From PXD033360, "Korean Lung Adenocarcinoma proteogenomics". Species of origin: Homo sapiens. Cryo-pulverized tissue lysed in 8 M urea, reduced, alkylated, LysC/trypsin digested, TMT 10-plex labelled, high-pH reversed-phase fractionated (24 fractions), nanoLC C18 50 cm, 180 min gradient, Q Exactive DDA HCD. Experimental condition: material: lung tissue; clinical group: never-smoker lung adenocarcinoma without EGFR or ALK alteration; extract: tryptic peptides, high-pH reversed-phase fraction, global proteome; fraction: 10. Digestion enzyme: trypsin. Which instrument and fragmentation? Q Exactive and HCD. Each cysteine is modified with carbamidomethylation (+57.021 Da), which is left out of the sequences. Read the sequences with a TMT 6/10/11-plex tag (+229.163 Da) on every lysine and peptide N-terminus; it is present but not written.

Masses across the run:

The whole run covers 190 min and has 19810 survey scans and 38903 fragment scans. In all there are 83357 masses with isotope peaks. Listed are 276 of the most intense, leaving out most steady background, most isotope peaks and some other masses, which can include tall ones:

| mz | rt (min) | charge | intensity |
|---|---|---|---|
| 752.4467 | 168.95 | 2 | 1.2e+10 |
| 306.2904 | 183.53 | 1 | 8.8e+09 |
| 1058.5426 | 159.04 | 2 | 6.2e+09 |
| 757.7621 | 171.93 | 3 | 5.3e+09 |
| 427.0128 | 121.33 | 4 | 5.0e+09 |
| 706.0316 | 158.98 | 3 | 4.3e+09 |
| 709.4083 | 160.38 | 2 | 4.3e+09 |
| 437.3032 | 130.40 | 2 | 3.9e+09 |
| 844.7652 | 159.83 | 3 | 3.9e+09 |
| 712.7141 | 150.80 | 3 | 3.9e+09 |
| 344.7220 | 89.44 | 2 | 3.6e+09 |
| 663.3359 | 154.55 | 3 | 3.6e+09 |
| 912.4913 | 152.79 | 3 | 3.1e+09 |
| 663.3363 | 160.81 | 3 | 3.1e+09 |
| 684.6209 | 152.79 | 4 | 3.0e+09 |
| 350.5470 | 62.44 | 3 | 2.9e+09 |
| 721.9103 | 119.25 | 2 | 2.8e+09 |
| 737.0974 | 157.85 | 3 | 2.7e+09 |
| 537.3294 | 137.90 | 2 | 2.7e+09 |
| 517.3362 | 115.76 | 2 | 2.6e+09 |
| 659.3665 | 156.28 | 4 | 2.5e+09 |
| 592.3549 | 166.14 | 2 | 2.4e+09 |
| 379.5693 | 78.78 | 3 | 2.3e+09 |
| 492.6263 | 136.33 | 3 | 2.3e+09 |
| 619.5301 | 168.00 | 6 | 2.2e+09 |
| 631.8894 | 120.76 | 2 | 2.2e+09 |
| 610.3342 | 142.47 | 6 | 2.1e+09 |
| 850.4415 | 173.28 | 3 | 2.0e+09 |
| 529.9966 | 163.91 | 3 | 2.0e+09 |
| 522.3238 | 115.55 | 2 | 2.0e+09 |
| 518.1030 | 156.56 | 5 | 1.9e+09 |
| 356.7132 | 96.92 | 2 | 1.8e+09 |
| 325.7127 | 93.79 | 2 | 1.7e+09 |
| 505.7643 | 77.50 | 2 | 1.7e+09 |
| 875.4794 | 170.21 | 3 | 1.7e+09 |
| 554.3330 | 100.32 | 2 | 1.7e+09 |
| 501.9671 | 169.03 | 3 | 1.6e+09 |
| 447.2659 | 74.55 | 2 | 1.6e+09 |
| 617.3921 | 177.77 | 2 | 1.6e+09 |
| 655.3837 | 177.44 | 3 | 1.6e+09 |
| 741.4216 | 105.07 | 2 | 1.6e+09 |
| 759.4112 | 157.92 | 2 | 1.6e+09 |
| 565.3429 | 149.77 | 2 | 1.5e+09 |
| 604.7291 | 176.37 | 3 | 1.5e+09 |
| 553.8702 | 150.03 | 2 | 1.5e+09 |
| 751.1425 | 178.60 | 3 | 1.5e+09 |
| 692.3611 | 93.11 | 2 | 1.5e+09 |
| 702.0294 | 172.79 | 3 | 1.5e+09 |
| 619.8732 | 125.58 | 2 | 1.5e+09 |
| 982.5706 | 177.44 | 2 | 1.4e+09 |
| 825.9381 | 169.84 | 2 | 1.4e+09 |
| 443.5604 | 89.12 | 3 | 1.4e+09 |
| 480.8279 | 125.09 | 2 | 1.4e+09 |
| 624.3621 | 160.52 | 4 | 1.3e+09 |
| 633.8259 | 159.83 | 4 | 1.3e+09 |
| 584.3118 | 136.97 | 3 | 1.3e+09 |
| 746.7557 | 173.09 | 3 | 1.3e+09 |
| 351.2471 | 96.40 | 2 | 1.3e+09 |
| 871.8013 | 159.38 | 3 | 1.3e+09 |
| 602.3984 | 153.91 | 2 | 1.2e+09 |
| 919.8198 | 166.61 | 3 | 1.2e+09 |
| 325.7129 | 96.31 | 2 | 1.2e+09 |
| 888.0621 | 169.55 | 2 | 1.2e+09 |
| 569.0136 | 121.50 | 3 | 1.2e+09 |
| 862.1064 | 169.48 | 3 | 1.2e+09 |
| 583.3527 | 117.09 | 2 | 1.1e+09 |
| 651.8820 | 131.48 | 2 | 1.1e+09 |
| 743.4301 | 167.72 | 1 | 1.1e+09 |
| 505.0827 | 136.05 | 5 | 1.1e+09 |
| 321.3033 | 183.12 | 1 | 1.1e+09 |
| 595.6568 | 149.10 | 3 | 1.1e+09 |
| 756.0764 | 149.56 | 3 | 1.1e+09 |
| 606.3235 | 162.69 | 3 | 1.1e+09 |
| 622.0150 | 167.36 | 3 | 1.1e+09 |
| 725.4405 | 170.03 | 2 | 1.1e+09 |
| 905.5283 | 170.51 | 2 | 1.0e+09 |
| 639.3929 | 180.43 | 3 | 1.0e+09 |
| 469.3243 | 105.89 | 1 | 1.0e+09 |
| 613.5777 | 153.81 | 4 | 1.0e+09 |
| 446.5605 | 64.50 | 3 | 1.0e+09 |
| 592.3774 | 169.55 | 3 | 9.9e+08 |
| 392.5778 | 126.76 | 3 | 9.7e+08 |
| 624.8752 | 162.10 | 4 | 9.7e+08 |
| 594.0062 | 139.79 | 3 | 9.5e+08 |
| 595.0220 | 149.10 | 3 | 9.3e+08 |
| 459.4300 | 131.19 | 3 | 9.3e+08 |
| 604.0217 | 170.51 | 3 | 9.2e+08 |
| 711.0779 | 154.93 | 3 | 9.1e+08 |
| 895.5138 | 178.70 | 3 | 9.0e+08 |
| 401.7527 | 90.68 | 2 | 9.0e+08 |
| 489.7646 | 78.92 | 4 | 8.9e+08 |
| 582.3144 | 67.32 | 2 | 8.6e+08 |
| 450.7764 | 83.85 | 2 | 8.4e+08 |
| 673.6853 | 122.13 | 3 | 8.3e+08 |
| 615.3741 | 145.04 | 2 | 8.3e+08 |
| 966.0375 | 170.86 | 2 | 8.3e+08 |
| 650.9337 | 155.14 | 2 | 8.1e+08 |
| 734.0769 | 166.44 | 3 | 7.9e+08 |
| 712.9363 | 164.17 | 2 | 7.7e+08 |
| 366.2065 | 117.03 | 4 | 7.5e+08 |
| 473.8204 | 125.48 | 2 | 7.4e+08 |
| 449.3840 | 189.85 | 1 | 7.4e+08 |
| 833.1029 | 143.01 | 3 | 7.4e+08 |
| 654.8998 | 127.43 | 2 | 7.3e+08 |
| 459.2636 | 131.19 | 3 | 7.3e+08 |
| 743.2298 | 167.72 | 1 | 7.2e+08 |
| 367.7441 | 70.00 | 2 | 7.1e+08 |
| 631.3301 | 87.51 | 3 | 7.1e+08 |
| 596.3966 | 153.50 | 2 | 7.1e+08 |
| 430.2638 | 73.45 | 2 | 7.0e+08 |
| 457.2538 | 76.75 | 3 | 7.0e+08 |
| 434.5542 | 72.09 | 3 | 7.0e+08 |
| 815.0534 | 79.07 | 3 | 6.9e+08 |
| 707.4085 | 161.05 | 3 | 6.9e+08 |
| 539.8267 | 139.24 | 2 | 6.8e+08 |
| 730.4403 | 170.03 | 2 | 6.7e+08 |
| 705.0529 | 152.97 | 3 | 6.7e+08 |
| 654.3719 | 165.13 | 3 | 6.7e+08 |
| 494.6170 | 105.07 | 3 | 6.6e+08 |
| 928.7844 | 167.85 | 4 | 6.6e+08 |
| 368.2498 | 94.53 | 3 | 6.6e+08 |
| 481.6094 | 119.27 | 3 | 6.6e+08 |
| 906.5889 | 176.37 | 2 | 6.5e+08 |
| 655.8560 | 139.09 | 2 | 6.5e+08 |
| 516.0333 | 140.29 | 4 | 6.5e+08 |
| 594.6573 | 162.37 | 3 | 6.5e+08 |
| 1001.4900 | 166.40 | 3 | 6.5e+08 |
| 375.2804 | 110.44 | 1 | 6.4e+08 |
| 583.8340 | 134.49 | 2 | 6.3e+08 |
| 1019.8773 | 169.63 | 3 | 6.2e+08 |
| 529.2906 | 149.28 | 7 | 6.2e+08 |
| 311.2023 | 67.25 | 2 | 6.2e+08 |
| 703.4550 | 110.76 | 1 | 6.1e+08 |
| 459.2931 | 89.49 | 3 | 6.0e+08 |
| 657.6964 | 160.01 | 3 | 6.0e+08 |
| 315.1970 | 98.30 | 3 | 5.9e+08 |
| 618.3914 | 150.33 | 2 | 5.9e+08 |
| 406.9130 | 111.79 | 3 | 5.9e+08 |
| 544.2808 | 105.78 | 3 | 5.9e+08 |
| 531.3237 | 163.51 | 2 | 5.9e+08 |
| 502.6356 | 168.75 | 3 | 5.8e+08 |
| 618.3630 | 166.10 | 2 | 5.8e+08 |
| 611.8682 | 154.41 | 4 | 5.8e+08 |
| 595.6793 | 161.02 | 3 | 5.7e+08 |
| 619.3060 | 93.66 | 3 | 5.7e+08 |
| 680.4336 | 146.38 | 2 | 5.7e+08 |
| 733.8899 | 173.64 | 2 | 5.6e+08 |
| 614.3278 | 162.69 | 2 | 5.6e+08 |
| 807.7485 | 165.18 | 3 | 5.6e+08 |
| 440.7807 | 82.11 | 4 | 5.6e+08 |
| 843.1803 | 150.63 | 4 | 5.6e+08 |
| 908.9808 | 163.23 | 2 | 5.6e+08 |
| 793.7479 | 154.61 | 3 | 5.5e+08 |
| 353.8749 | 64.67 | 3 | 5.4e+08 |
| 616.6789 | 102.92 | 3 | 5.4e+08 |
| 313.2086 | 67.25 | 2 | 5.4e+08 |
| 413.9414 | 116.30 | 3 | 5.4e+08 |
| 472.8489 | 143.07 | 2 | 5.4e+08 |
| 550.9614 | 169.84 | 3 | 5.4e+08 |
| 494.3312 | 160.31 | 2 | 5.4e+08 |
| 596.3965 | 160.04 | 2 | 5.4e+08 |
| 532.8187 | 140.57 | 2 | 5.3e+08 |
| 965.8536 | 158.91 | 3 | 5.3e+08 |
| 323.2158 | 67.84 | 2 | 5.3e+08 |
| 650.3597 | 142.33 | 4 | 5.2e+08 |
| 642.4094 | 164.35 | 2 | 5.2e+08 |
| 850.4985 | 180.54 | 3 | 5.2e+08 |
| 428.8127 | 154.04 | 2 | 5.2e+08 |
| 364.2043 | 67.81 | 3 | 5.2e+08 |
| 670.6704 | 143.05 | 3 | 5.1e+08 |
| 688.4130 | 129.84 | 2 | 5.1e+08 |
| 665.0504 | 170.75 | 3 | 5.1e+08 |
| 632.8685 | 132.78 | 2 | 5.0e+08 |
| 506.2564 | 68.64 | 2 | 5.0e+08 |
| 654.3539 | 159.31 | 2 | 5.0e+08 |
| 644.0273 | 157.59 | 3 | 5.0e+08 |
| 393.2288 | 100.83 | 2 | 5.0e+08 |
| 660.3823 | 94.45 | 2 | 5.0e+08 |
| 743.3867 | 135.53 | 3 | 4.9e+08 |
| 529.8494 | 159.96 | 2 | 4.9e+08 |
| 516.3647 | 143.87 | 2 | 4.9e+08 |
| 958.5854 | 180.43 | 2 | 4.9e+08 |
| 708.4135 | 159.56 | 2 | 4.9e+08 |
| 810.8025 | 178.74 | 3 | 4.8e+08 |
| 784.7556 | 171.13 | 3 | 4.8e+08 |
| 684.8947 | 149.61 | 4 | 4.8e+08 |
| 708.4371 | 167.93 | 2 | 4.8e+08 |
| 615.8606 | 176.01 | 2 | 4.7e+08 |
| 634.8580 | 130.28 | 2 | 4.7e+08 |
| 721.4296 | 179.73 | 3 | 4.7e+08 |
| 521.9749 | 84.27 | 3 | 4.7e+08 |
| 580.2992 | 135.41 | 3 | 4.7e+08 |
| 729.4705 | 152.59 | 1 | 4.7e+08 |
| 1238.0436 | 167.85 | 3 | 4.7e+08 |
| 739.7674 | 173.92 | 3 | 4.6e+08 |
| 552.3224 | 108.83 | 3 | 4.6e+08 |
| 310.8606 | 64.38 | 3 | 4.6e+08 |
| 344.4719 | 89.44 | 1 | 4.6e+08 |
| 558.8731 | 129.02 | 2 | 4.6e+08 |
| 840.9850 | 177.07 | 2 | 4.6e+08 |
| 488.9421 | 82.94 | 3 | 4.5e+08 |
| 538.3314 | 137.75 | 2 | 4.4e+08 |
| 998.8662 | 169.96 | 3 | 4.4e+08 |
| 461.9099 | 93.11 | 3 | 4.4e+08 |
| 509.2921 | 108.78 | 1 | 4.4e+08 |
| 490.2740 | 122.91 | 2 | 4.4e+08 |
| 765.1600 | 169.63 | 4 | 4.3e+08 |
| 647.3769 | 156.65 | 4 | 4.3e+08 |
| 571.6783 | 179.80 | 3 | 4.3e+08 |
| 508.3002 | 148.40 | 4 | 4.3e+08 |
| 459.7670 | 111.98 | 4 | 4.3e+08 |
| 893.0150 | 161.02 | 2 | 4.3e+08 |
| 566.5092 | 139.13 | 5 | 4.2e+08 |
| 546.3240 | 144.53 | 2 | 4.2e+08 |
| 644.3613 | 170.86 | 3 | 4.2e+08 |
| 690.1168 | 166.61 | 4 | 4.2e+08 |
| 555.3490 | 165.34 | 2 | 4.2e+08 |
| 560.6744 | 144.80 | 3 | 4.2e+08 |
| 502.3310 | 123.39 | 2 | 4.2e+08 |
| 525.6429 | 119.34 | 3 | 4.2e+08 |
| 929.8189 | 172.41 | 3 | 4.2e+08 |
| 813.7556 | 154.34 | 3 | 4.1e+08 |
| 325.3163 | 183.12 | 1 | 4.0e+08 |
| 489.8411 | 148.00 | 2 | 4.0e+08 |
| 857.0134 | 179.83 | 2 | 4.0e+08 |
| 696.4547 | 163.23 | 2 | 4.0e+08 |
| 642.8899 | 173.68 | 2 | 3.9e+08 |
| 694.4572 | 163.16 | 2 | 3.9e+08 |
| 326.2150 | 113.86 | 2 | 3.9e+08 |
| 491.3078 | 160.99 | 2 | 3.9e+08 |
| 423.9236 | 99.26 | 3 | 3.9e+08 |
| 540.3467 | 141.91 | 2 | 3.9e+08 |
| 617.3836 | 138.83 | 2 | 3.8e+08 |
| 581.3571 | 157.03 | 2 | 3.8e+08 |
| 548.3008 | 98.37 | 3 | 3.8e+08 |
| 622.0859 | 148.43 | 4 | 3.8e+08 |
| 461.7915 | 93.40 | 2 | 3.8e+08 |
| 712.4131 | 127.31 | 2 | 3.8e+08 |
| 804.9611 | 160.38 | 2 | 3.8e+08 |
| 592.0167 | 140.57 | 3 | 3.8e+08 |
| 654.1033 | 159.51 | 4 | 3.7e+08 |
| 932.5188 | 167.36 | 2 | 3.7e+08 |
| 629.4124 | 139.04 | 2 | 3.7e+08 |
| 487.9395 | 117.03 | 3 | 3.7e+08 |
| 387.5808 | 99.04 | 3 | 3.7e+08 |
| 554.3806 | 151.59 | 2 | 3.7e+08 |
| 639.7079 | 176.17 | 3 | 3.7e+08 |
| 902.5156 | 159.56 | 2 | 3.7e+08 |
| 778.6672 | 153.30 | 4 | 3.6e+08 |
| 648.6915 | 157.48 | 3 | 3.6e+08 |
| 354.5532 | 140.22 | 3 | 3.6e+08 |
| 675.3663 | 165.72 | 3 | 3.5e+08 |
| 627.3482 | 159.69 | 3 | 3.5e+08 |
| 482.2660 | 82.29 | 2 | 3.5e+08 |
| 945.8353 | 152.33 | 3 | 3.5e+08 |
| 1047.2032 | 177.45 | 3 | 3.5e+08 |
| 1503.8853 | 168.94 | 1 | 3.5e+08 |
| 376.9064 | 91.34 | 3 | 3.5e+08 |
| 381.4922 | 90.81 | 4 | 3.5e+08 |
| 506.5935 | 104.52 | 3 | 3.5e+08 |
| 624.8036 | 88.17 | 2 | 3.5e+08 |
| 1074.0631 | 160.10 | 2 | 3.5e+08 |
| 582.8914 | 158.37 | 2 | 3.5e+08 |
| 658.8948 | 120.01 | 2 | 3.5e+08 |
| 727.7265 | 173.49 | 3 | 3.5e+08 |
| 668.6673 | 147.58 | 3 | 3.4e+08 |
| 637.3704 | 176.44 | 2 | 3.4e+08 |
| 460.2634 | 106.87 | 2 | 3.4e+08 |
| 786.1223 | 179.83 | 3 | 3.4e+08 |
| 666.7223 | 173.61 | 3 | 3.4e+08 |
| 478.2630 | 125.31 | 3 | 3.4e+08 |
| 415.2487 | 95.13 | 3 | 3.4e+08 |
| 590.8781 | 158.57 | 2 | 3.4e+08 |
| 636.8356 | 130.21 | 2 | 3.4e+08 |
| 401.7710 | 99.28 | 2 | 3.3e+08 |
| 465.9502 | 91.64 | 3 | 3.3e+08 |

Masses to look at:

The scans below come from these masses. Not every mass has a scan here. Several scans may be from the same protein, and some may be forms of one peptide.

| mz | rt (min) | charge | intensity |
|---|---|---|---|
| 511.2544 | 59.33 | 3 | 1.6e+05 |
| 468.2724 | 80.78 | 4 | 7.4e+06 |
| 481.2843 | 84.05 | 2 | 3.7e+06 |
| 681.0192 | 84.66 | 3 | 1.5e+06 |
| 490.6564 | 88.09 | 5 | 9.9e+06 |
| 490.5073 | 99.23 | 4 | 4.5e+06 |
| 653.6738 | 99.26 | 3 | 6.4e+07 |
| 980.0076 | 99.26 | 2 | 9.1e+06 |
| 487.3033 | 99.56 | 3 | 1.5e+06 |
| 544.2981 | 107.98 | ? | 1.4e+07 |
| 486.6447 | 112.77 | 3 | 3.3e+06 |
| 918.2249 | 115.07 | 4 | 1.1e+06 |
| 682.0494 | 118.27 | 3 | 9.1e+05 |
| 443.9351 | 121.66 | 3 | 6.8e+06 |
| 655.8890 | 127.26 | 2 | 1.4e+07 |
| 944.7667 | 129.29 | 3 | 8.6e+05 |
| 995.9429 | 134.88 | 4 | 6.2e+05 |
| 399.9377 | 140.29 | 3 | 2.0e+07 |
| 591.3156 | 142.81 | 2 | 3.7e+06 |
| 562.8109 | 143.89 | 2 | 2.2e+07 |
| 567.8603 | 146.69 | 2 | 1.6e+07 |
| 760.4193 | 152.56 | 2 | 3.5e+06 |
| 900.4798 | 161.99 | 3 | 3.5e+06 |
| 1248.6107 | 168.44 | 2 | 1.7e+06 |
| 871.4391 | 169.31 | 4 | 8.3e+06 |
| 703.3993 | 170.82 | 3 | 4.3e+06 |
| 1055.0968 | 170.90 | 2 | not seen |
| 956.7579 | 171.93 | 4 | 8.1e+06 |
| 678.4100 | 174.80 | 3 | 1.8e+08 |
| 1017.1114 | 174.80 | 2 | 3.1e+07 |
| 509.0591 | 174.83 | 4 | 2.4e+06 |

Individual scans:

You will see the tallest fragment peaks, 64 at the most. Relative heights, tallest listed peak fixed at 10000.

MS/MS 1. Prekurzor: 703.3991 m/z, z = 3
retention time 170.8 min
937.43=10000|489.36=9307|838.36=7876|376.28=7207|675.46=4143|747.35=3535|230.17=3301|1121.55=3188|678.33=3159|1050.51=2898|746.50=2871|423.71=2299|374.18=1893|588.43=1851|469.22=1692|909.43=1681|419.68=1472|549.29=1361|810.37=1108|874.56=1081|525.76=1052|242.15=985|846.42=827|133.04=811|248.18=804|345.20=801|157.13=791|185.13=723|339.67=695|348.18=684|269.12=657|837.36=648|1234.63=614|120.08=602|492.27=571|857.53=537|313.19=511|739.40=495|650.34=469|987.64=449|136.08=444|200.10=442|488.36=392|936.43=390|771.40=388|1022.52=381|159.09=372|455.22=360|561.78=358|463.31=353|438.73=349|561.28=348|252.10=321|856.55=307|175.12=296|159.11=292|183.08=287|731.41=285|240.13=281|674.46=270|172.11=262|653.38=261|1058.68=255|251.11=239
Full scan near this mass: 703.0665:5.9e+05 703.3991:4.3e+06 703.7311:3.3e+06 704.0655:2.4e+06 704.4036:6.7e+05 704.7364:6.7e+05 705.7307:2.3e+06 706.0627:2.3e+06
Fragment matches: immonium F = 120.08, immonium C(cam) = 133.04, int. IA-CO = 157.13, int. QA-CO = 172.11, int. IA = 185.13, int. QA = 200.10, intact tag = 230.17, int. LQ = 242.15, int. ALQ = 313.19, b1 = 345.20, y1 = 376.28, y2 = 489.36, b2 = 492.27, b3 = 549.29, y3 = 588.43, a4 = 650.34, y4 = 675.46, b4 = 678.33, y5 = 746.50, a5 = 810.37, b5 = 838.36, y6-H2O = 856.55, y6-NH3 = 857.53, y6 = 874.56, a6 = 909.43, b6 = 937.43, y7 = 987.64, a7 = 1022.52, b7 = 1050.51, y8 = 1058.68, b8 = 1121.55, b9 = 1234.63
Shortlist:
* DFGECVIALQASVIK (confident, 99%)

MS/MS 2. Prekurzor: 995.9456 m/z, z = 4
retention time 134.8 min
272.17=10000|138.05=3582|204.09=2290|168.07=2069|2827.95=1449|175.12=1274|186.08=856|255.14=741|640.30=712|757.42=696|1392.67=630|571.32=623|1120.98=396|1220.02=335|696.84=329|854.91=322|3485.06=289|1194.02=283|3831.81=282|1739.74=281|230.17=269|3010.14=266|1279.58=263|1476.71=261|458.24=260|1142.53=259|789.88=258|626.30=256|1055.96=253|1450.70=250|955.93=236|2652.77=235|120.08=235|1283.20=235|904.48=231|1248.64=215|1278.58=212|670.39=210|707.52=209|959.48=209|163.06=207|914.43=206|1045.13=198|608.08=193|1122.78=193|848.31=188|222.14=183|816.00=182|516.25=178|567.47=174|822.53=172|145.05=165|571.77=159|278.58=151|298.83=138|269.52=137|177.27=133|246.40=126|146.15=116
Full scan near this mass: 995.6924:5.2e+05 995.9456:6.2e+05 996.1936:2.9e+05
Fragment matches: -
Shortlist: none found

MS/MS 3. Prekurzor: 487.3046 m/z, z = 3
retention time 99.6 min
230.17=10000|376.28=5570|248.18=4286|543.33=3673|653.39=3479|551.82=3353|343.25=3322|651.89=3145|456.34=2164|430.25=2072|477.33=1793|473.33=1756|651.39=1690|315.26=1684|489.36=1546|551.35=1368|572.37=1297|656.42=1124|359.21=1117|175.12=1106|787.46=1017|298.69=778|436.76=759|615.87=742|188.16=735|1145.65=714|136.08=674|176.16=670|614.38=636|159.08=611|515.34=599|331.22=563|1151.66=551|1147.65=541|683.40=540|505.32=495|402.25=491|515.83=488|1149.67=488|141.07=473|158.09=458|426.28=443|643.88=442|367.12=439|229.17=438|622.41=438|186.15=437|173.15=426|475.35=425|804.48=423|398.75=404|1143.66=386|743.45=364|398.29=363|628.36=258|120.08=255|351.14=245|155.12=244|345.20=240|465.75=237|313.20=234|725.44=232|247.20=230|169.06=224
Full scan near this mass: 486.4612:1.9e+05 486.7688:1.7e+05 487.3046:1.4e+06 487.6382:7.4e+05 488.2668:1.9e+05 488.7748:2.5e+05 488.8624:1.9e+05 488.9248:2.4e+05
Fragment matches: intact tag = 230.17, a1 = 331.22, b1 = 359.21, y1 = 376.28, a2 = 402.25, b2 = 430.25, a3 = 515.34, y7^2 = 515.83, b3 = 543.33, y8^2 = 551.35, y3-NH3 = 572.37, b4 = 656.42, b5-H2O = 725.44, b5 = 743.45, y5-NH3 = 787.46, y5 = 804.48
Shortlist:
* EALISQGRK (confident, 99%)

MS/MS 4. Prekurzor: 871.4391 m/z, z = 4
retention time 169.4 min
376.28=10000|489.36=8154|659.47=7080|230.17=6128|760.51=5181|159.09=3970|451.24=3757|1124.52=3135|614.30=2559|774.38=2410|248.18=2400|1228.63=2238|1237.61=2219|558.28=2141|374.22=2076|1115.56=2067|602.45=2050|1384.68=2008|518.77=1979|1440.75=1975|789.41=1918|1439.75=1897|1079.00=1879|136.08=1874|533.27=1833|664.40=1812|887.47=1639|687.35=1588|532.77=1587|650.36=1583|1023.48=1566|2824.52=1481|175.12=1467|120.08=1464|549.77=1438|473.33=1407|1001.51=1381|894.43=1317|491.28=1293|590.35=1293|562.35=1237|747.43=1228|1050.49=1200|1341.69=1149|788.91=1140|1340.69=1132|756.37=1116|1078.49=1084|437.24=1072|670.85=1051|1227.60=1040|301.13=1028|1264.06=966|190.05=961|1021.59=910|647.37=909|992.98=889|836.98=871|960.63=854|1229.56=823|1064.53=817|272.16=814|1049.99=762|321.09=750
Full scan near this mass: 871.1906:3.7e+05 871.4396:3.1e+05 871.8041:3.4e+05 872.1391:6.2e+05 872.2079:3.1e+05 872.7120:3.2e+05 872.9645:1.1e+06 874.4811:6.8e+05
Fragment matches: immonium F = 120.08, immonium Y = 136.08, immonium W = 159.09, intact tag = 230.17, int. LTG = 272.16, y1 = 376.28, y2 = 489.36, b2 = 491.28, a3 = 562.35, b3 = 590.35, y3 = 602.45, b4 = 647.37, y4 = 659.47, y5 = 760.51, y7 = 960.63, b8-CH4SO = 1064.53, b9-CH4SO = 1227.60, b10-CH4SO = 1340.69, b10-CH4SO 13C = 1341.69, b11-CH4SO = 1439.75, b11-CH4SO 13C = 1440.75
Shortlist:
* FNVGM[Oxidation]NGYYIVHYEDDGWDSLTGLLK picked at isotope +2 (likely, 70%)
* FNVGMNGYYIVHYEDDGW[Oxidation]DSLTGLLK picked at isotope +2 (unlikely, 10%)
* FNVGM[Oxidation]N[Deamidated]GYYIVHYEDDGWDSLTGLLK picked at isotope +1 (unlikely, 10%)

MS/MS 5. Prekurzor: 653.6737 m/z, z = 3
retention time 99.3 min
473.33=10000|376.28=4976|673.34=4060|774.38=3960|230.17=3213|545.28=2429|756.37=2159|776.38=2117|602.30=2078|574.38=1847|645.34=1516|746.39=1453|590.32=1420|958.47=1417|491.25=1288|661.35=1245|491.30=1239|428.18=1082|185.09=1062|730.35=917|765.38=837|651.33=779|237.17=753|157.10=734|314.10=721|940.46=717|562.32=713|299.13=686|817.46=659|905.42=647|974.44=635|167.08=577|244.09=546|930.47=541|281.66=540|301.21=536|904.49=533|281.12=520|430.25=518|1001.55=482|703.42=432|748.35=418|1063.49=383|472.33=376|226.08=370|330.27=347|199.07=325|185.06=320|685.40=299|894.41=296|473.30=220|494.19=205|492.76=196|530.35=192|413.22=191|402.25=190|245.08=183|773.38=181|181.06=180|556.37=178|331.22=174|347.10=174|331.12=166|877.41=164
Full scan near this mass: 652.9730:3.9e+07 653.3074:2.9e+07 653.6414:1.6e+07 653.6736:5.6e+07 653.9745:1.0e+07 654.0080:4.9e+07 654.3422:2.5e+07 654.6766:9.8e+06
Fragment matches: int. PS-CO = 157.10, int. PS-H2O = 167.08, int. PS = 185.09, int. NE-H2O = 226.08, intact tag = 230.17, y2^2 = 237.17, int. NE = 244.09, int. ED = 245.08, int. PSN-H2O = 281.12, int. PSN = 299.13, b1 = 301.21, int. SNE = 331.12, y1 = 376.28, a2 = 402.25, int. PSNE = 428.18, b2 = 430.25, y2 = 473.33, y7-NH3^2 = 492.76, b3 = 545.28, y3-H2O = 556.37, y3 = 574.38, b4 = 602.30, a5 = 645.34, b5 = 673.34, y4-H2O = 685.40, y4 = 703.42, a6 = 746.39, b6-H2O = 756.37, b6 = 774.38, y5 = 817.46, y6 = 904.49, a8 = 930.47, b8-H2O = 940.46, b8 = 958.47, y7 = 1001.55
Shortlist:
* AEDGATPSPSNETPK (confident, 99%)
Likely interfering peptide: TCVADESAENCDK (3+), giving b2 = 491.25, y2 = 491.30, b3 = 590.32, y3 = 651.33, b4 = 661.35, y4 = 765.38, b5 = 776.38, y5 = 894.41, b6 = 905.42, b8 = 1063.49

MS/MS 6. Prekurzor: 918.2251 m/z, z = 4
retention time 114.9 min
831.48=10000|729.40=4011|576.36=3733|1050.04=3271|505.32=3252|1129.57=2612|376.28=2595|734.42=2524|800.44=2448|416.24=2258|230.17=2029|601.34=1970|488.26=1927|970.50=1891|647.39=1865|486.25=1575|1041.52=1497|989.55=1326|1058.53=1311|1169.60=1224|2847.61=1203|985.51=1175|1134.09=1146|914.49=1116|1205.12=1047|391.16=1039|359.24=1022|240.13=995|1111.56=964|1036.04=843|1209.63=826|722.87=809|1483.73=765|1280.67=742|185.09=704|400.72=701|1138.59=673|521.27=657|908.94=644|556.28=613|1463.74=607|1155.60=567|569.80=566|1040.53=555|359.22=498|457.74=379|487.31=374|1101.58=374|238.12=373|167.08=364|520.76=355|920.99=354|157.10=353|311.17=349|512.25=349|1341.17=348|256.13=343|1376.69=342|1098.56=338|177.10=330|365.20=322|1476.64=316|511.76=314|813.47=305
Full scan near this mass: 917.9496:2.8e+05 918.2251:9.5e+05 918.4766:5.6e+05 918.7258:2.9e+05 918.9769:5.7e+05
Fragment matches: int. SP-CO = 157.10, int. SP-H2O = 167.08, int. SP = 185.09, intact tag = 230.17, int. SAP-H2O = 238.12, int. APA = 240.13, int. SAP = 256.13, int. APAA = 311.17, b1 = 359.22, y1 = 376.28, y6^2 = 416.24, y2-H2O = 487.31, b2 = 488.26, y2 = 505.32, y3 = 576.36, b3 = 601.34, y4 = 647.39, b4 = 729.40, y5 = 734.42, b5 = 800.44, y6-H2O = 813.47, y6 = 831.48, b14^2 = 920.99, b15^2 = 985.51, y8 = 989.55, b8-H2O = 1040.53, b16^2 = 1050.04, b8 = 1058.53, b17^2 = 1098.56, a9 = 1101.58, b9-H2O = 1111.56, b9 = 1129.57, b18^2 = 1134.09, b19^2 = 1169.60, b20^2 = 1205.12, b24^2 = 1341.17, b25^2 = 1376.69, b13 = 1483.73
Shortlist:
* EELQANGSAPAADKEEPAAAGSGAASPSAAEK (confident, 99%)

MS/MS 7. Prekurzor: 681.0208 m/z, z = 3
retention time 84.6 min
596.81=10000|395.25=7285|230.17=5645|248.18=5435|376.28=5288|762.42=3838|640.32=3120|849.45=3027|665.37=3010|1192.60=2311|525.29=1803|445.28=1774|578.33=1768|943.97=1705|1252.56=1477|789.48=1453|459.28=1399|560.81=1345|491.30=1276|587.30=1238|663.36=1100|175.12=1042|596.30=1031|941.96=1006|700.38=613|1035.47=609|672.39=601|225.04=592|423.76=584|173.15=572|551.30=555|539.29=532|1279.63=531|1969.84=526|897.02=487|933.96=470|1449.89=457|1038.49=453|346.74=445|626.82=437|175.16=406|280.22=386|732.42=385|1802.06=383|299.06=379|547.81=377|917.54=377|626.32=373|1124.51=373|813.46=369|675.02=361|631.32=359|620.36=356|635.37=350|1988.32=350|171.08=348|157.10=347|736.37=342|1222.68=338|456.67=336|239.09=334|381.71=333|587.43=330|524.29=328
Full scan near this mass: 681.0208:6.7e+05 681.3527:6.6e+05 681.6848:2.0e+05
Fragment matches: intact tag = 230.17, y1 = 376.28, y5^2 = 381.71, b3^2 = 395.25, b4^2 = 423.76, b5^2 = 459.28, y2 = 491.30, b6^2 = 539.29, y3 = 578.33, b1 = 587.43, b7^2 = 596.81, b8-H2O^2 = 631.32, b8^2 = 640.32, y4 = 665.37, precursor-H2O^3 = 675.02, y5 = 762.42, b3 = 789.48, y6 = 849.45, b5 = 917.54, y8 = 1124.51, b7 = 1192.60, y10 = 1252.56, b8 = 1279.63
Shortlist:
* KSDGACDSPSSDK (confident, 99%)

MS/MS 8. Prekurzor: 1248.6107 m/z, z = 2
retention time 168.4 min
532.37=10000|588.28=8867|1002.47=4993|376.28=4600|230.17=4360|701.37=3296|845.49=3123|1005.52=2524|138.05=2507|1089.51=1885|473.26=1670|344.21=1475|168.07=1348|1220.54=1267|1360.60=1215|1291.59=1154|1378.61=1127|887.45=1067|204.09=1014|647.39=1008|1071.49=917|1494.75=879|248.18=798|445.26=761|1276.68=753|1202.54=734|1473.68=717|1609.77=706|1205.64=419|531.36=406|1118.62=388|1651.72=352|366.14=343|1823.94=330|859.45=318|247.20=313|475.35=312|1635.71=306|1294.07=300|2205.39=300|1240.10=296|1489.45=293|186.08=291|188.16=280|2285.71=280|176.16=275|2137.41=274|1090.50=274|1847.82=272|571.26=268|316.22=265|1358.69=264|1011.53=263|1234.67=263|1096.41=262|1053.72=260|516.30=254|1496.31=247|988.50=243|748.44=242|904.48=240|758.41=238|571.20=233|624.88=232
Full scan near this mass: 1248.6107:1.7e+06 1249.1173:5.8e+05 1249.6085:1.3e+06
Fragment matches: intact tag = 230.17, a1 = 316.22, b1 = 344.21, y1 = 376.28, a2 = 445.26, b2 = 473.26, y2 = 475.35, y3 = 532.37, b3-NH3 = 571.26, b3 = 588.28, y4 = 647.39, b4 = 701.37, y5 = 748.44, y6 = 845.49, a5 = 859.45, b5 = 887.45, y7-NH3 = 988.50, b6 = 1002.47, y7 = 1005.52, b7-H2O = 1071.49, b7 = 1089.51, y8 = 1118.62, b8-H2O = 1202.54, y9 = 1205.64, b8 = 1220.54, precursor-NH3^2 = 1240.10, y10 = 1276.68, b9 = 1291.59, b10-H2O = 1360.60, b10 = 1378.61, b11-H2O = 1473.68, y12 = 1494.75, y13 = 1609.77, b12 = 1651.72
Shortlist:
* NEDLWDSMASICPTDGVK (confident, 99%)

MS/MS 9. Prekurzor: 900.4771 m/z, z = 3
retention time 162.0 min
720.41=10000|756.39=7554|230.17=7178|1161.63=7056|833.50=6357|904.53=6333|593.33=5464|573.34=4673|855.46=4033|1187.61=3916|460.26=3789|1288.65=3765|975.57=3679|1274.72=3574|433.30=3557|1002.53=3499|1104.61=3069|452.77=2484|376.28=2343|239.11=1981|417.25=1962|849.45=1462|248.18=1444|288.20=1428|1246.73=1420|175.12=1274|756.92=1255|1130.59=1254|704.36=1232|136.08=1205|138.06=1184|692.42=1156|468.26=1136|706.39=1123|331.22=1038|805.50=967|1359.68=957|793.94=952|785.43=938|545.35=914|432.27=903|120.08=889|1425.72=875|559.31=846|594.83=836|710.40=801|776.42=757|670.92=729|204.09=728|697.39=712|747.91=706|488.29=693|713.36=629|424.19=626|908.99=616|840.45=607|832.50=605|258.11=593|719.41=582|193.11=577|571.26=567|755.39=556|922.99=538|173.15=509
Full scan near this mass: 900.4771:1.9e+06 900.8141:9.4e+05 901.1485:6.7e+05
Fragment matches: immonium F = 120.08, immonium Y = 136.08, intact tag = 230.17, int. HT = 239.11, int. AEG = 258.11, b1 = 331.22, y1 = 376.28, int. HTGQ = 424.19, a2 = 432.27, y2 = 433.30, b2 = 460.26, a3 = 545.35, b3 = 573.34, y3 = 593.33, a4 = 692.42, b11-H2O^2 = 697.39, y10-H2O^2 = 704.36, b11^2 = 706.39, y10^2 = 713.36, b4 = 720.41, b12-H2O^2 = 747.91, y4 = 756.39, b12^2 = 756.92, b13-H2O^2 = 776.42, b13^2 = 785.43, a5 = 805.50, b5 = 833.50, b14-H2O^2 = 840.45, b14^2 = 849.45, y5 = 855.46, b6 = 904.53, b15^2 = 922.99, b7 = 975.57, y6 = 1002.53, b8 = 1104.61, y7 = 1130.59, b9 = 1161.63, y8 = 1187.61, a10 = 1246.73, b10 = 1274.72, y9 = 1288.65, y10 = 1425.72
Shortlist:
* TELFIAAEGIHTGQFVYCGK (confident, 99%)

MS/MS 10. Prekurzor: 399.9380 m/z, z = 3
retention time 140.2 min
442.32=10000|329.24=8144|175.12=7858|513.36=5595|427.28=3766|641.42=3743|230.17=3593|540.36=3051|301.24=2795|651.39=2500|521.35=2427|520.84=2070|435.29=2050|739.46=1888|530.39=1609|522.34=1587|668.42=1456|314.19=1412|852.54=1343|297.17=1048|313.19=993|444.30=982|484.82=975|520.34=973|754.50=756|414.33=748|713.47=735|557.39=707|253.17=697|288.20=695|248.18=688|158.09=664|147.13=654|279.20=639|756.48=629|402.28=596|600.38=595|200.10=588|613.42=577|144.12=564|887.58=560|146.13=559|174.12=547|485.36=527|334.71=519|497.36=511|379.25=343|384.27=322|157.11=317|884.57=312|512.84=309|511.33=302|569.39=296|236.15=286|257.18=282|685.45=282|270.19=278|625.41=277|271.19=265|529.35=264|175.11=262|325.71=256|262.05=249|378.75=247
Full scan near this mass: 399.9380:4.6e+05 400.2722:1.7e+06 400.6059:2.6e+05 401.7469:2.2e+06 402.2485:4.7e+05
Fragment matches: y1-H2O = 157.11, y1-NH3 = 158.09, y1 = 175.12, int. AQ = 200.10, intact tag = 230.17, int. LR = 270.19, y4^2 = 279.20, a1 = 301.24, int. LAQ = 313.19, y2-NH3 = 314.19, b1 = 329.24, y5-NH3^2 = 334.71, y6^2 = 378.75, a2 = 414.33, y3-NH3 = 427.28, y7^2 = 435.29, b2 = 442.32, y3 = 444.30, a3 = 485.36, int. QLLR = 511.33, b3 = 513.36, y4-NH3 = 540.36, y4 = 557.39, a4 = 613.42, b4 = 641.42, y5-NH3 = 668.42, y5 = 685.45, y6-NH3 = 739.46, b5 = 754.50, y6 = 756.48, y7-NH3 = 852.54
Shortlist:
* VLAQLLRR (confident, 99%)

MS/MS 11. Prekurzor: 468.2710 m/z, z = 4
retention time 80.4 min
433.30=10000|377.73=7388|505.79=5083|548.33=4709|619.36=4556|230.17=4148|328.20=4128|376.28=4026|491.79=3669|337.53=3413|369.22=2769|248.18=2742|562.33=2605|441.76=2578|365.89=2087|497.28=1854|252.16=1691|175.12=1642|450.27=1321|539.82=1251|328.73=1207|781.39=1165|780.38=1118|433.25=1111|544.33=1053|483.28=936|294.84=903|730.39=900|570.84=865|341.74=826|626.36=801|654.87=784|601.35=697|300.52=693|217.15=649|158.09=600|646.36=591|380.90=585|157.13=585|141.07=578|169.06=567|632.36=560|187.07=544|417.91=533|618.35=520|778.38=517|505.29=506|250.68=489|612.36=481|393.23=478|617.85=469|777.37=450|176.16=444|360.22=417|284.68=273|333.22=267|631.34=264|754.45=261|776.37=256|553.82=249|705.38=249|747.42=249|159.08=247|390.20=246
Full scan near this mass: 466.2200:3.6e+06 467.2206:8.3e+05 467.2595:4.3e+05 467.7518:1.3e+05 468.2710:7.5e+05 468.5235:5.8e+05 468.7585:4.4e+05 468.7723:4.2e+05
Fragment matches: int. GE-CO = 159.08, int. GE-H2O = 169.06, int. GE = 187.07, y2^2 = 217.15, intact tag = 230.17, b4^3 = 252.16, b5^3 = 294.84, b6^3 = 337.53, b4-NH3^2 = 369.22, y1 = 376.28, b4^2 = 377.73, b8^3 = 417.91, y2 = 433.30, b5^2 = 441.76, b6-NH3^2 = 497.28, b6^2 = 505.79, y3-H2O = 544.33, b7-NH3^2 = 553.82, y3 = 562.33, y4-H2O = 601.35, b8-NH3^2 = 617.85, b8-NH3^2 13C = 618.35, y4 = 619.36, b8^2 = 626.36, b9-NH3^2 = 646.36, b9^2 = 654.87, y5-NH3 = 730.39, y5 = 747.42, b4 = 754.45
Shortlist:
* RRPDQQLQGEGK (confident, 99%)

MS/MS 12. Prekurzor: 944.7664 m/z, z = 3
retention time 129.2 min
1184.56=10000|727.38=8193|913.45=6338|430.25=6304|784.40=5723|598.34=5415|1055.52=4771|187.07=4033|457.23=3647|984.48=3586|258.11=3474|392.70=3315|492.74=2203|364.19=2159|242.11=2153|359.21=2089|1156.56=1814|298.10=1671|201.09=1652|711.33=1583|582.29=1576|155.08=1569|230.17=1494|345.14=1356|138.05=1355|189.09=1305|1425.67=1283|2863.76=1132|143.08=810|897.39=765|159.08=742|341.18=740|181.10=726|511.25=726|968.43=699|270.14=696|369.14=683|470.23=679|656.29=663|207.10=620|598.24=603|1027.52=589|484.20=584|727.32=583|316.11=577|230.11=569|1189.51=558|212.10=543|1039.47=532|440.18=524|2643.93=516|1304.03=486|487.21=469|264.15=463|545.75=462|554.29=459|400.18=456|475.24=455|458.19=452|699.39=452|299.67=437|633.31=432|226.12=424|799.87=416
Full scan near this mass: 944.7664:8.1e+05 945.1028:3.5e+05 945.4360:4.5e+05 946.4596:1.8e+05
Fragment matches: int. AA = 143.08, int. PG = 155.08, int. AS = 159.08, int. EG = 187.07, y2-H2O = 189.09, int. AE = 201.09, y2 = 207.10, int. AAS-H2O = 212.10, int. AAS = 230.11, intact tag = 230.17, int. PGS = 242.11, int. AEG = 258.11, int. PTA = 270.14, int. EGE-H2O = 298.10, int. EGE = 316.11, int. PTAA = 341.18, b1 = 359.21, b2 = 430.25, int. PTAAE = 470.23, int. PAEGE = 484.20, int. PGSPTA = 511.25, b4 = 598.34, a5 = 699.39, b5 = 727.38, b6 = 784.40, b7 = 913.45, b8 = 984.48, b9 = 1055.52, a10 = 1156.56, b10 = 1184.56, b13 = 1425.67
Shortlist:
* EAPAEGEAAEPGSPTAAEGEAASAASSTS (probable, 90%)

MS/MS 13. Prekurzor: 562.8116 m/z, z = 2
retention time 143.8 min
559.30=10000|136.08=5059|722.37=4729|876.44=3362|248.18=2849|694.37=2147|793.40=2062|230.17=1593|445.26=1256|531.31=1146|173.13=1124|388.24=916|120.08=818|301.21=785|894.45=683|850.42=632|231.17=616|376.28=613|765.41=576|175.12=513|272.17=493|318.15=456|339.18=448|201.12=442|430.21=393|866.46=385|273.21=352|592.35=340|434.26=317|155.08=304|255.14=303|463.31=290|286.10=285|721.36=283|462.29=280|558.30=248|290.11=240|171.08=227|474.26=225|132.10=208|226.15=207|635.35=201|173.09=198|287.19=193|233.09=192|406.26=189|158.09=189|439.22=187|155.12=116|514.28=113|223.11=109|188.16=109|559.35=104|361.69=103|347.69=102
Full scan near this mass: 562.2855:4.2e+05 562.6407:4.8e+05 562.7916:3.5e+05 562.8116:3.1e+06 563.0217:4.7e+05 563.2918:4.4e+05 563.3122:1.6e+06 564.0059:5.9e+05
Fragment matches: y1 = 132.10, immonium Y = 136.08, int. AT-H2O = 155.08, int. AT = 173.09, int. TV-CO = 173.13, int. TV = 201.12, intact tag = 230.17, y2 = 231.17, a1 = 273.21, b1 = 301.21, b2 = 388.24, b3 = 445.26, a4 = 531.31, b4 = 559.30, a5 = 694.37, b5 = 722.37, a6 = 765.41, b6 = 793.40, a7 = 866.46, b7-H2O = 876.44, b7 = 894.45
Shortlist:
* ASGNYATVI (confident, 99%)

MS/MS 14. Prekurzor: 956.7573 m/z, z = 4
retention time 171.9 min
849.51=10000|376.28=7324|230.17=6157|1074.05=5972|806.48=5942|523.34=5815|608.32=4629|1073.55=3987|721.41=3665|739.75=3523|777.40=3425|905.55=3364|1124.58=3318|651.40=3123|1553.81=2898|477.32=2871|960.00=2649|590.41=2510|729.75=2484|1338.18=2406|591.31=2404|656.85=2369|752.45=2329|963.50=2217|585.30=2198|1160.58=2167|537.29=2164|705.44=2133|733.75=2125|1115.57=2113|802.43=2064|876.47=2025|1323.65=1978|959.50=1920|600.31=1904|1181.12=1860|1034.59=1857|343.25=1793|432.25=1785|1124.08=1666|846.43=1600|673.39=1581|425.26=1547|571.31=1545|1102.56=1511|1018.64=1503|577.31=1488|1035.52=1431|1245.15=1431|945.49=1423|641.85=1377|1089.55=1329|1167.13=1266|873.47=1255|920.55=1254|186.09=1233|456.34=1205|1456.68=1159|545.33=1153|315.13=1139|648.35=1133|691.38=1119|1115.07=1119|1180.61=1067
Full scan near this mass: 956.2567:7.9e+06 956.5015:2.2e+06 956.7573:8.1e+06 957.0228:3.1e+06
Fragment matches: intact tag = 230.17, int. QAD = 315.13, y1 = 376.28, y5^2 = 425.26, y2 = 523.34, b3 = 537.29, b4 = 608.32, y3 = 651.40, b5 = 721.41, y4 = 752.45, y5 = 849.51, y6 = 920.55, b15^2 = 959.50, b15^2 13C = 960.00, y7 = 1034.59, b17^2 = 1073.55, b17^2 13C = 1074.05, b18-H2O^2 = 1115.07, b18-NH3^2 = 1115.57, b18^2 = 1124.08, b18^2 13C = 1124.58, b19^2 = 1180.61, b19^2 13C = 1181.12, b20^2 = 1245.15, b22^2 = 1338.18
Shortlist:
* SGYAIQADEEQLRVQLDTIQ[Deamidated]GELNAPTQFK picked at isotope +2 (likely, 70%)
* SGYAIQADEEQ[Deamidated]LRVQLDTIQGELNAPTQFK picked at isotope +2 (unlikely, 5%)
* SGYAIQADEEQLRVQLDTIQGELNAPTQFK picked at isotope +3 (unlikely, 5%)
* something unlisted (unlikely, 20%)

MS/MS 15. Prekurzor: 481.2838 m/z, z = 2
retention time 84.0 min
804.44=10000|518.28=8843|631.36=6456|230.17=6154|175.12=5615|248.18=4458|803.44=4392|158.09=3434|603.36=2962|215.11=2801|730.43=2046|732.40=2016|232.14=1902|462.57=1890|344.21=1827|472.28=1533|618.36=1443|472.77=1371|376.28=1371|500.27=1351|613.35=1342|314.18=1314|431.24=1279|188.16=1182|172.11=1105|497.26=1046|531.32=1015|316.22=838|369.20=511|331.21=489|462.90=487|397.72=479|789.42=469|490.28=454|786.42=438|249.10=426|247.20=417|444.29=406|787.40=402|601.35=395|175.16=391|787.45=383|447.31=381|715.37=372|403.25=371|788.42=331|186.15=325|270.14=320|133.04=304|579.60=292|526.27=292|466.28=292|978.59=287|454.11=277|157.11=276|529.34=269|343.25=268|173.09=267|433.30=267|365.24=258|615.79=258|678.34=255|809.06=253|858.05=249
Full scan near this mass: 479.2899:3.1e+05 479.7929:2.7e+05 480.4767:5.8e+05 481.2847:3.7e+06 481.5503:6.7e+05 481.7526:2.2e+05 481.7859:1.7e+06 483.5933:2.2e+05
Fragment matches: y1-H2O = 157.11, y1-NH3 = 158.09, y1 = 175.12, y2-NH3 = 215.11, intact tag = 230.17, y2 = 232.14, y3-NH3 = 314.18, a1 = 316.22, y3 = 331.21, b1 = 344.21, a2 = 403.25, b2 = 431.24, y4 = 444.29, precursor-H2O^2 = 472.28, precursor-NH3^2 = 472.77, a3 = 490.28, b3-H2O = 500.27, b3 = 518.28, y5 = 531.32, a4 = 603.36, b4-H2O = 613.35, y6 = 618.36, b4 = 631.36, b5 = 730.43, b6 = 787.45
Shortlist:
* NSSIVGR (confident, 99%)

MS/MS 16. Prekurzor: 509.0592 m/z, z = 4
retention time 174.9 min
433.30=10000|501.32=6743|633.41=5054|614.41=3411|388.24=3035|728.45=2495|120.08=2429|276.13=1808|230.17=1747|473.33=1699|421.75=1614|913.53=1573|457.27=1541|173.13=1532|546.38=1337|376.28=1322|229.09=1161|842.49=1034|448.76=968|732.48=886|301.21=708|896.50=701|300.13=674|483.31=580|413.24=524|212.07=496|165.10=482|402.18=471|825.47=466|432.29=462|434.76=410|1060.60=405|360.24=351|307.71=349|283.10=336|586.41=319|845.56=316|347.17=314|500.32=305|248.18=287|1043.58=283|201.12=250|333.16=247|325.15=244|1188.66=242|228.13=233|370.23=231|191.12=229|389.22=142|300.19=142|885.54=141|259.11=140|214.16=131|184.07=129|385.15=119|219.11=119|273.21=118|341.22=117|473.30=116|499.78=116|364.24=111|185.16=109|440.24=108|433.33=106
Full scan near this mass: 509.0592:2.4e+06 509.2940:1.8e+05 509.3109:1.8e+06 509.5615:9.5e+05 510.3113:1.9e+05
Fragment matches: immonium F = 120.08, int. SL-CO = 173.13, int. AF-CO = 191.12, int. SL = 201.12, int. AF = 219.11, int. IN = 228.13, int. NN = 229.09, intact tag = 230.17, a1 = 273.21, int. FQ = 276.13, int. NNA = 300.13, int. LVS = 300.19, b1 = 301.21, int. NAF = 333.16, int. LIN = 341.22, int. AFQ = 347.17, a2 = 360.24, b2-H2O = 370.23, y1 = 376.28, b2 = 388.24, int. FQL = 389.22, y2 = 433.30, a3 = 473.33, b3-H2O = 483.31, b3 = 501.32, y3 = 546.38, a4 = 586.41, b4 = 614.41, y4 = 633.41, b5 = 728.45, y5 = 732.48, b6-NH3 = 825.47, b6 = 842.49, y6 = 845.56, a7 = 885.54, b7-NH3 = 896.50, b7 = 913.53, b8-NH3 = 1043.58, b8 = 1060.60, b9 = 1188.66
Shortlist:
* ASLINNAFQLVSIGK (confident, 99%)

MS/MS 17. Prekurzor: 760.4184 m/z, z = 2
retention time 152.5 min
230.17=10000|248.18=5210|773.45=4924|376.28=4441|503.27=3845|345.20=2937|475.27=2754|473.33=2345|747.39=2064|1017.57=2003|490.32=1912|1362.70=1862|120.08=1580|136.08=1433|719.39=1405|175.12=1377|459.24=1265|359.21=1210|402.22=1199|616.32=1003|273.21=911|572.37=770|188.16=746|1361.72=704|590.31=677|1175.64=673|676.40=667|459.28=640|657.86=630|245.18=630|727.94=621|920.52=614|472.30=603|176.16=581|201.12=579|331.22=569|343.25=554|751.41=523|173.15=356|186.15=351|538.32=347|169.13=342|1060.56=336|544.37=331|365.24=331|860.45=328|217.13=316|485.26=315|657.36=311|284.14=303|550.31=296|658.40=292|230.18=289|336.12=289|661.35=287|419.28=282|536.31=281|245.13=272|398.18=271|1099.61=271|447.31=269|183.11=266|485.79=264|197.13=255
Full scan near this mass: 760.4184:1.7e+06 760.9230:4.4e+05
Fragment matches: immonium F = 120.08, int. PF-CO = 217.13, intact tag = 230.17, int. PF = 245.13, int. PW = 284.14, b1 = 345.20, y1 = 376.28, int. PWN = 398.18, b2 = 402.22, a3 = 475.27, b3-H2O = 485.26, y2 = 490.32, b3 = 503.27, y3 = 676.40, a5 = 719.39, b5 = 747.39, precursor-H2O^2 = 751.41, y4 = 773.45, y5 = 920.52, y6 = 1017.57, y8 = 1175.64
Shortlist:
* DGTPFPWNK (confident, 99%)

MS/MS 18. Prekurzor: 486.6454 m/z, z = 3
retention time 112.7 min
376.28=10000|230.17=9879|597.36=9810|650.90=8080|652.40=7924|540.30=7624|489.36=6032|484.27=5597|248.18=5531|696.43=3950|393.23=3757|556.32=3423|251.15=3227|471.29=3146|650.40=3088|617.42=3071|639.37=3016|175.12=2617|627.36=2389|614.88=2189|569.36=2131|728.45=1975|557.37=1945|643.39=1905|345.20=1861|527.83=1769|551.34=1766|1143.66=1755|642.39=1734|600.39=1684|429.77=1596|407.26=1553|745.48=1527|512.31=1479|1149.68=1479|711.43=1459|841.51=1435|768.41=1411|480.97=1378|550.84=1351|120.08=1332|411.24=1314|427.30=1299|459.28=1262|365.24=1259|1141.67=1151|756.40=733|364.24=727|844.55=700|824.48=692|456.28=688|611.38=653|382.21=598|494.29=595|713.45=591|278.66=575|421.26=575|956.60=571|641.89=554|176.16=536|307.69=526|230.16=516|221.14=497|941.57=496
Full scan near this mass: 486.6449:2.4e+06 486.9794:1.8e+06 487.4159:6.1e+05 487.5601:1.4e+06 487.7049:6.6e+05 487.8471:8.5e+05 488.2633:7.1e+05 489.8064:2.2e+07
Fragment matches: intact tag = 230.17, b2^2 = 251.15, b3^2 = 307.69, b1 = 345.20, y1 = 376.28, b5^2 = 421.26, precursor-NH3^3 = 480.97, b2-NH3 = 484.27, y2 = 489.36, y7^2 = 557.37, b3-NH3 = 597.36, y3-NH3 = 600.39, y3 = 617.42, b4-NH3 = 696.43, b4 = 713.45, y4-NH3 = 728.45, y4 = 745.48, b5-NH3 = 824.48, b5 = 841.51, y5 = 844.55
Shortlist:
* DRLVQQLK (confident, 99%)

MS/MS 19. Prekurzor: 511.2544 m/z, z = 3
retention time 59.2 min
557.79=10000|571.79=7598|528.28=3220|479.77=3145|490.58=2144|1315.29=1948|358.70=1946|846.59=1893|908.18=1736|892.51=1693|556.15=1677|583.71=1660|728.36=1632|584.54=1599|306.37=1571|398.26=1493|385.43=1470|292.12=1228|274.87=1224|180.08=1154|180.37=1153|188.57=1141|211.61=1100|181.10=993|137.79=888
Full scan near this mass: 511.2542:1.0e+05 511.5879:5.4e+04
Fragment matches: -
Shortlist: no confident match

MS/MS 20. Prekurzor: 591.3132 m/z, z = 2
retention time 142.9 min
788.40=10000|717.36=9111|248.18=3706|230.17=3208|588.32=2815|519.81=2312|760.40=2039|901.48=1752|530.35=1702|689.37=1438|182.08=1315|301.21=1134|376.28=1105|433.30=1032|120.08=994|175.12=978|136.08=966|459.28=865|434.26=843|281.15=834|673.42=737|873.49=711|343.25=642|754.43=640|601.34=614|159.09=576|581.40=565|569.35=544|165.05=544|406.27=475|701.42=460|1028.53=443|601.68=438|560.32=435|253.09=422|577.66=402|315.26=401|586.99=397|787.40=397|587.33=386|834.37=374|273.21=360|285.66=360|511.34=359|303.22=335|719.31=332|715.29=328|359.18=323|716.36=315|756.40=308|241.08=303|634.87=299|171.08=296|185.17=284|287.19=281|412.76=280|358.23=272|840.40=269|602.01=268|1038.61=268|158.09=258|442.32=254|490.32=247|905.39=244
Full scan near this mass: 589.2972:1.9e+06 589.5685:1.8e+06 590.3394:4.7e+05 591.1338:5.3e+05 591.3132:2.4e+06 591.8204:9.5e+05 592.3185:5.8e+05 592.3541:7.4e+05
Fragment matches: immonium Y = 136.08, y1 = 182.08, intact tag = 230.17, a1 = 273.21, y2 = 281.15, b1 = 301.21, b2 = 358.23, b3 = 459.28, a4 = 560.32, b4 = 588.32, a5 = 689.37, b5 = 717.36, a6 = 760.40, b6 = 788.40, a7 = 873.49, b7 = 901.48
Shortlist:
* AGTEEAIVY (confident, 99%)

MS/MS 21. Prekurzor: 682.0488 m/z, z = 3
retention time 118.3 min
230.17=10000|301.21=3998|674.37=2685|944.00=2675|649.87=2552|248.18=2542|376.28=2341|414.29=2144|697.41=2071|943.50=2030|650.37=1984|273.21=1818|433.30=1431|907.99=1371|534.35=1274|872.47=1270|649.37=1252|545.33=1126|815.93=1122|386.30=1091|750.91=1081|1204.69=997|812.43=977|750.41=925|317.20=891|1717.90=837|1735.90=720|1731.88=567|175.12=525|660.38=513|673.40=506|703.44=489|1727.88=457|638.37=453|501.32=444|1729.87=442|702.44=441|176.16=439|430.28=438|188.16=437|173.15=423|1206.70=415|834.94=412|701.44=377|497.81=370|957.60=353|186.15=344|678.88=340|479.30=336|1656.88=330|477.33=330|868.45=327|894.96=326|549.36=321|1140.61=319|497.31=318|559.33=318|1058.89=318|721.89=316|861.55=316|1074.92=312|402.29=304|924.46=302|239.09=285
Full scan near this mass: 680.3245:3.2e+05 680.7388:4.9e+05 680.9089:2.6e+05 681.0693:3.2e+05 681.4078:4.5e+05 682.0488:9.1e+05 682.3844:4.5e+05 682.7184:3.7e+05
Fragment matches: intact tag = 230.17, a1 = 273.21, b1 = 301.21, y1 = 376.28, a2 = 386.30, b2 = 414.29, y2 = 433.30, y3 = 534.35, b3 = 545.33, y7^2 = 649.87, b9^2 = 674.37, y4 = 697.41, y9^2 = 721.89, y10^2 = 750.41, y10^2 13C = 750.91, y5 = 812.43, y11^2 = 815.93, b12^2 = 834.94, y12^2 = 872.47
Shortlist:
* AIMGSGKEDYTGK (confident, 99%)

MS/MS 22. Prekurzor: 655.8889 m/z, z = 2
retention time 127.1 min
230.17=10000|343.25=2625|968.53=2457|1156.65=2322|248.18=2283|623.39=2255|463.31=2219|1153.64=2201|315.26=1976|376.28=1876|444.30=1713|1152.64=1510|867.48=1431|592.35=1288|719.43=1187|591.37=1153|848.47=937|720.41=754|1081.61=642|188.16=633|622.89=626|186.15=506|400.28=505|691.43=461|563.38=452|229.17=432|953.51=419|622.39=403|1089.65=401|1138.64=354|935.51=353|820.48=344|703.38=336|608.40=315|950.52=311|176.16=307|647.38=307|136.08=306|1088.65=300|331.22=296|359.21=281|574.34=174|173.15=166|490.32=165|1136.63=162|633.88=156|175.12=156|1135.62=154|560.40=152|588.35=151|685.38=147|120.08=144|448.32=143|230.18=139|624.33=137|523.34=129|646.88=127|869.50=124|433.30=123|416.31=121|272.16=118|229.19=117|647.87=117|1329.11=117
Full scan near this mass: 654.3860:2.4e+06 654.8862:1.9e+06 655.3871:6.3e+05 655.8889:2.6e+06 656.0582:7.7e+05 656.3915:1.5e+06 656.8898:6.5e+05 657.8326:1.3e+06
Fragment matches: immonium F = 120.08, intact tag = 230.17, a1 = 315.26, b1 = 343.25, y1 = 376.28, a2 = 416.31, b2 = 444.30, y2 = 463.31, a3 = 563.38, y3-H2O = 574.34, b3 = 591.37, y3 = 592.35, precursor-H2O^2 = 646.88, precursor-NH3^2 = 647.38, a4 = 691.43, y4-NH3 = 703.38, b4 = 719.43, y4 = 720.41, a5 = 820.48, b5 = 848.47, y5 = 867.48, b6 = 935.51, y6-H2O = 950.52, y6 = 968.53
Shortlist:
* ITFQESK (confident, 99%)

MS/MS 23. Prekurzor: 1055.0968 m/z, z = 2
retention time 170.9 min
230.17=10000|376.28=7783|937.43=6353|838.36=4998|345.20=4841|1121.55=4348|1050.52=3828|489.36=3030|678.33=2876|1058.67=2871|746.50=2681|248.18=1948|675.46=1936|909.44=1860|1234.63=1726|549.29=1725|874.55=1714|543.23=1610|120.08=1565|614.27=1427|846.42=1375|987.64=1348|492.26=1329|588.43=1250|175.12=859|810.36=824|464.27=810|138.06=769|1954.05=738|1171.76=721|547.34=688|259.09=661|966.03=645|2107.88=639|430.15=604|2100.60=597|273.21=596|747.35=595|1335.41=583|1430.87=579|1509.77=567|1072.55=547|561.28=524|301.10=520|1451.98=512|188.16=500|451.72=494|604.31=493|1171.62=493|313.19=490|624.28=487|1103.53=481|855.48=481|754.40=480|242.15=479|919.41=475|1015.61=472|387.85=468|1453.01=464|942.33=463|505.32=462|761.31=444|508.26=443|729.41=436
Fragment matches: immonium F = 120.08, intact tag = 230.17, int. LQ = 242.15, int. ALQ = 313.19, b1 = 345.20, y1 = 376.28, a2 = 464.27, y2 = 489.36, b2 = 492.26, b3 = 549.29, y3 = 588.43, y4 = 675.46, b4 = 678.33, y5 = 746.50, a5 = 810.36, b5 = 838.36, y6 = 874.55, a6 = 909.44, b6-H2O = 919.41, b6 = 937.43, y7 = 987.64, b7 = 1050.52, y8 = 1058.67, b8-H2O = 1103.53, b8 = 1121.55, y9 = 1171.76, b9 = 1234.63, y11 = 1430.87
Shortlist:
* DFGECVIALQASVIK picked at isotope +1 (confident, 99%)

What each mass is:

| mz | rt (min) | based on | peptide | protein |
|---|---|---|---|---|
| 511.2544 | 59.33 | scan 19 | unknown | - |
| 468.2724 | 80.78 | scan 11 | RRPDQQLQGEGK | SERBP1 |
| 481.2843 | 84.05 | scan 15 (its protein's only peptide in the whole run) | NSSIVGR | DOCK7 (or a close relative) (rests on one peptide) |
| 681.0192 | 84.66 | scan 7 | KSDGACDSPSSDK | BAZ1B |
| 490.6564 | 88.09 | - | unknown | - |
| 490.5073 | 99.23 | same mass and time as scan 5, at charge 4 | AEDGATPSPSNETPK | MARCKS |
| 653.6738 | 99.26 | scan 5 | AEDGATPSPSNETPK | MARCKS |
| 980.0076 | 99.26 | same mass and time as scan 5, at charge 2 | AEDGATPSPSNETPK | MARCKS |
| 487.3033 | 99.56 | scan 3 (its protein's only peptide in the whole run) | EALISQGRK | CCDC127 (rests on one peptide) |
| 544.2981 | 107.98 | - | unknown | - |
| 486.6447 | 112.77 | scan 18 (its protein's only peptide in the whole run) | DRLVQQLK | ERC1 (rests on one peptide) |
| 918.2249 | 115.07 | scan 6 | EELQANGSAPAADKEEPAAAGSGAASPSAAEK | MARCKS |
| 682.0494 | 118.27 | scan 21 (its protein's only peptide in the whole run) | AIMGSGKEDYTGK | SMS (rests on one peptide) |
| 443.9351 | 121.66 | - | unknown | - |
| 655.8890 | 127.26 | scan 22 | ITFQESK | NIT2 |
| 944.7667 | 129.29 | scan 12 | EAPAEGEAAEPGSPTAAEGEAASAASSTS | MARCKS |
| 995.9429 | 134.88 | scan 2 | unknown | - |
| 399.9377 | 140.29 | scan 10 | VLAQLLRR | CD93 |
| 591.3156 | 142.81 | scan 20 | AGTEEAIVY | NIT2 |
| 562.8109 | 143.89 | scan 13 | ASGNYATVI | RPL8 |
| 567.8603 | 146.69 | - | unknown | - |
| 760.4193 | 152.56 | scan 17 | DGTPFPWNK | ERAP1 |
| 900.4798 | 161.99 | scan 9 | TELFIAAEGIHTGQFVYCGK | RPL8 |
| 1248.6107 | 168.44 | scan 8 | NEDLWDSMASICPTDGVK | ERAP1 |
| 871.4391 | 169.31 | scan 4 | FNVGM[Oxidation]NGYYIVHYEDDGWDSLTGLLK picked at isotope +2 (modification uncertain) | ERAP1 |
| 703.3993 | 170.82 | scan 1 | DFGECVIALQASVIK | BAZ1B |
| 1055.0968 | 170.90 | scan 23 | DFGECVIALQASVIK picked at isotope +1 | BAZ1B |
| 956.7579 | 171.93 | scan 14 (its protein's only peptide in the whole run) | SGYAIQADEEQLRVQLDTIQ[Deamidated]GELNAPTQFK picked at isotope +2 (uncertain) | NUP54 (rests on one peptide) |
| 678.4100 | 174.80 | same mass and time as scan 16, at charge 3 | ASLINNAFQLVSIGK | ERAP1 |
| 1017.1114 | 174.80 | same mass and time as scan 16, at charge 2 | ASLINNAFQLVSIGK | ERAP1 |
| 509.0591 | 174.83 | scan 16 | ASLINNAFQLVSIGK | ERAP1 |

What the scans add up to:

- Scans 1, 7 and 23: 2 peptides of Tyrosine-protein kinase BAZ1B (BAZ1B, Q9UIG0). These scans cover residues 151-163 and 1092-1106 of its 1483 residues.
- Scans 4, 8, 16 and 17: 4 peptides of Endoplasmic reticulum aminopeptidase 1 (ERAP1, Q9NZ08). These scans cover residues 43-51, 475-492, 600-625 and 637-651 of its 941 residues.
- Scans 5, 6 and 12: 3 peptides of Myristoylated alanine-rich C-kinase substrate (MARCKS, P29966). These scans cover residues 56-87, 106-134 and 138-152 of its 332 residues.
- Scans 9 and 13: 2 peptides of Large ribosomal subunit protein uL2 (RPL8, P62917). These scans cover residues 73-92 and 129-137 of its 257 residues.
- Scans 20 and 22: 2 peptides of Omega-amidase NIT2 (NIT2, Q9NQR4). These scans cover residues 124-130 and 235-243 of its 276 residues.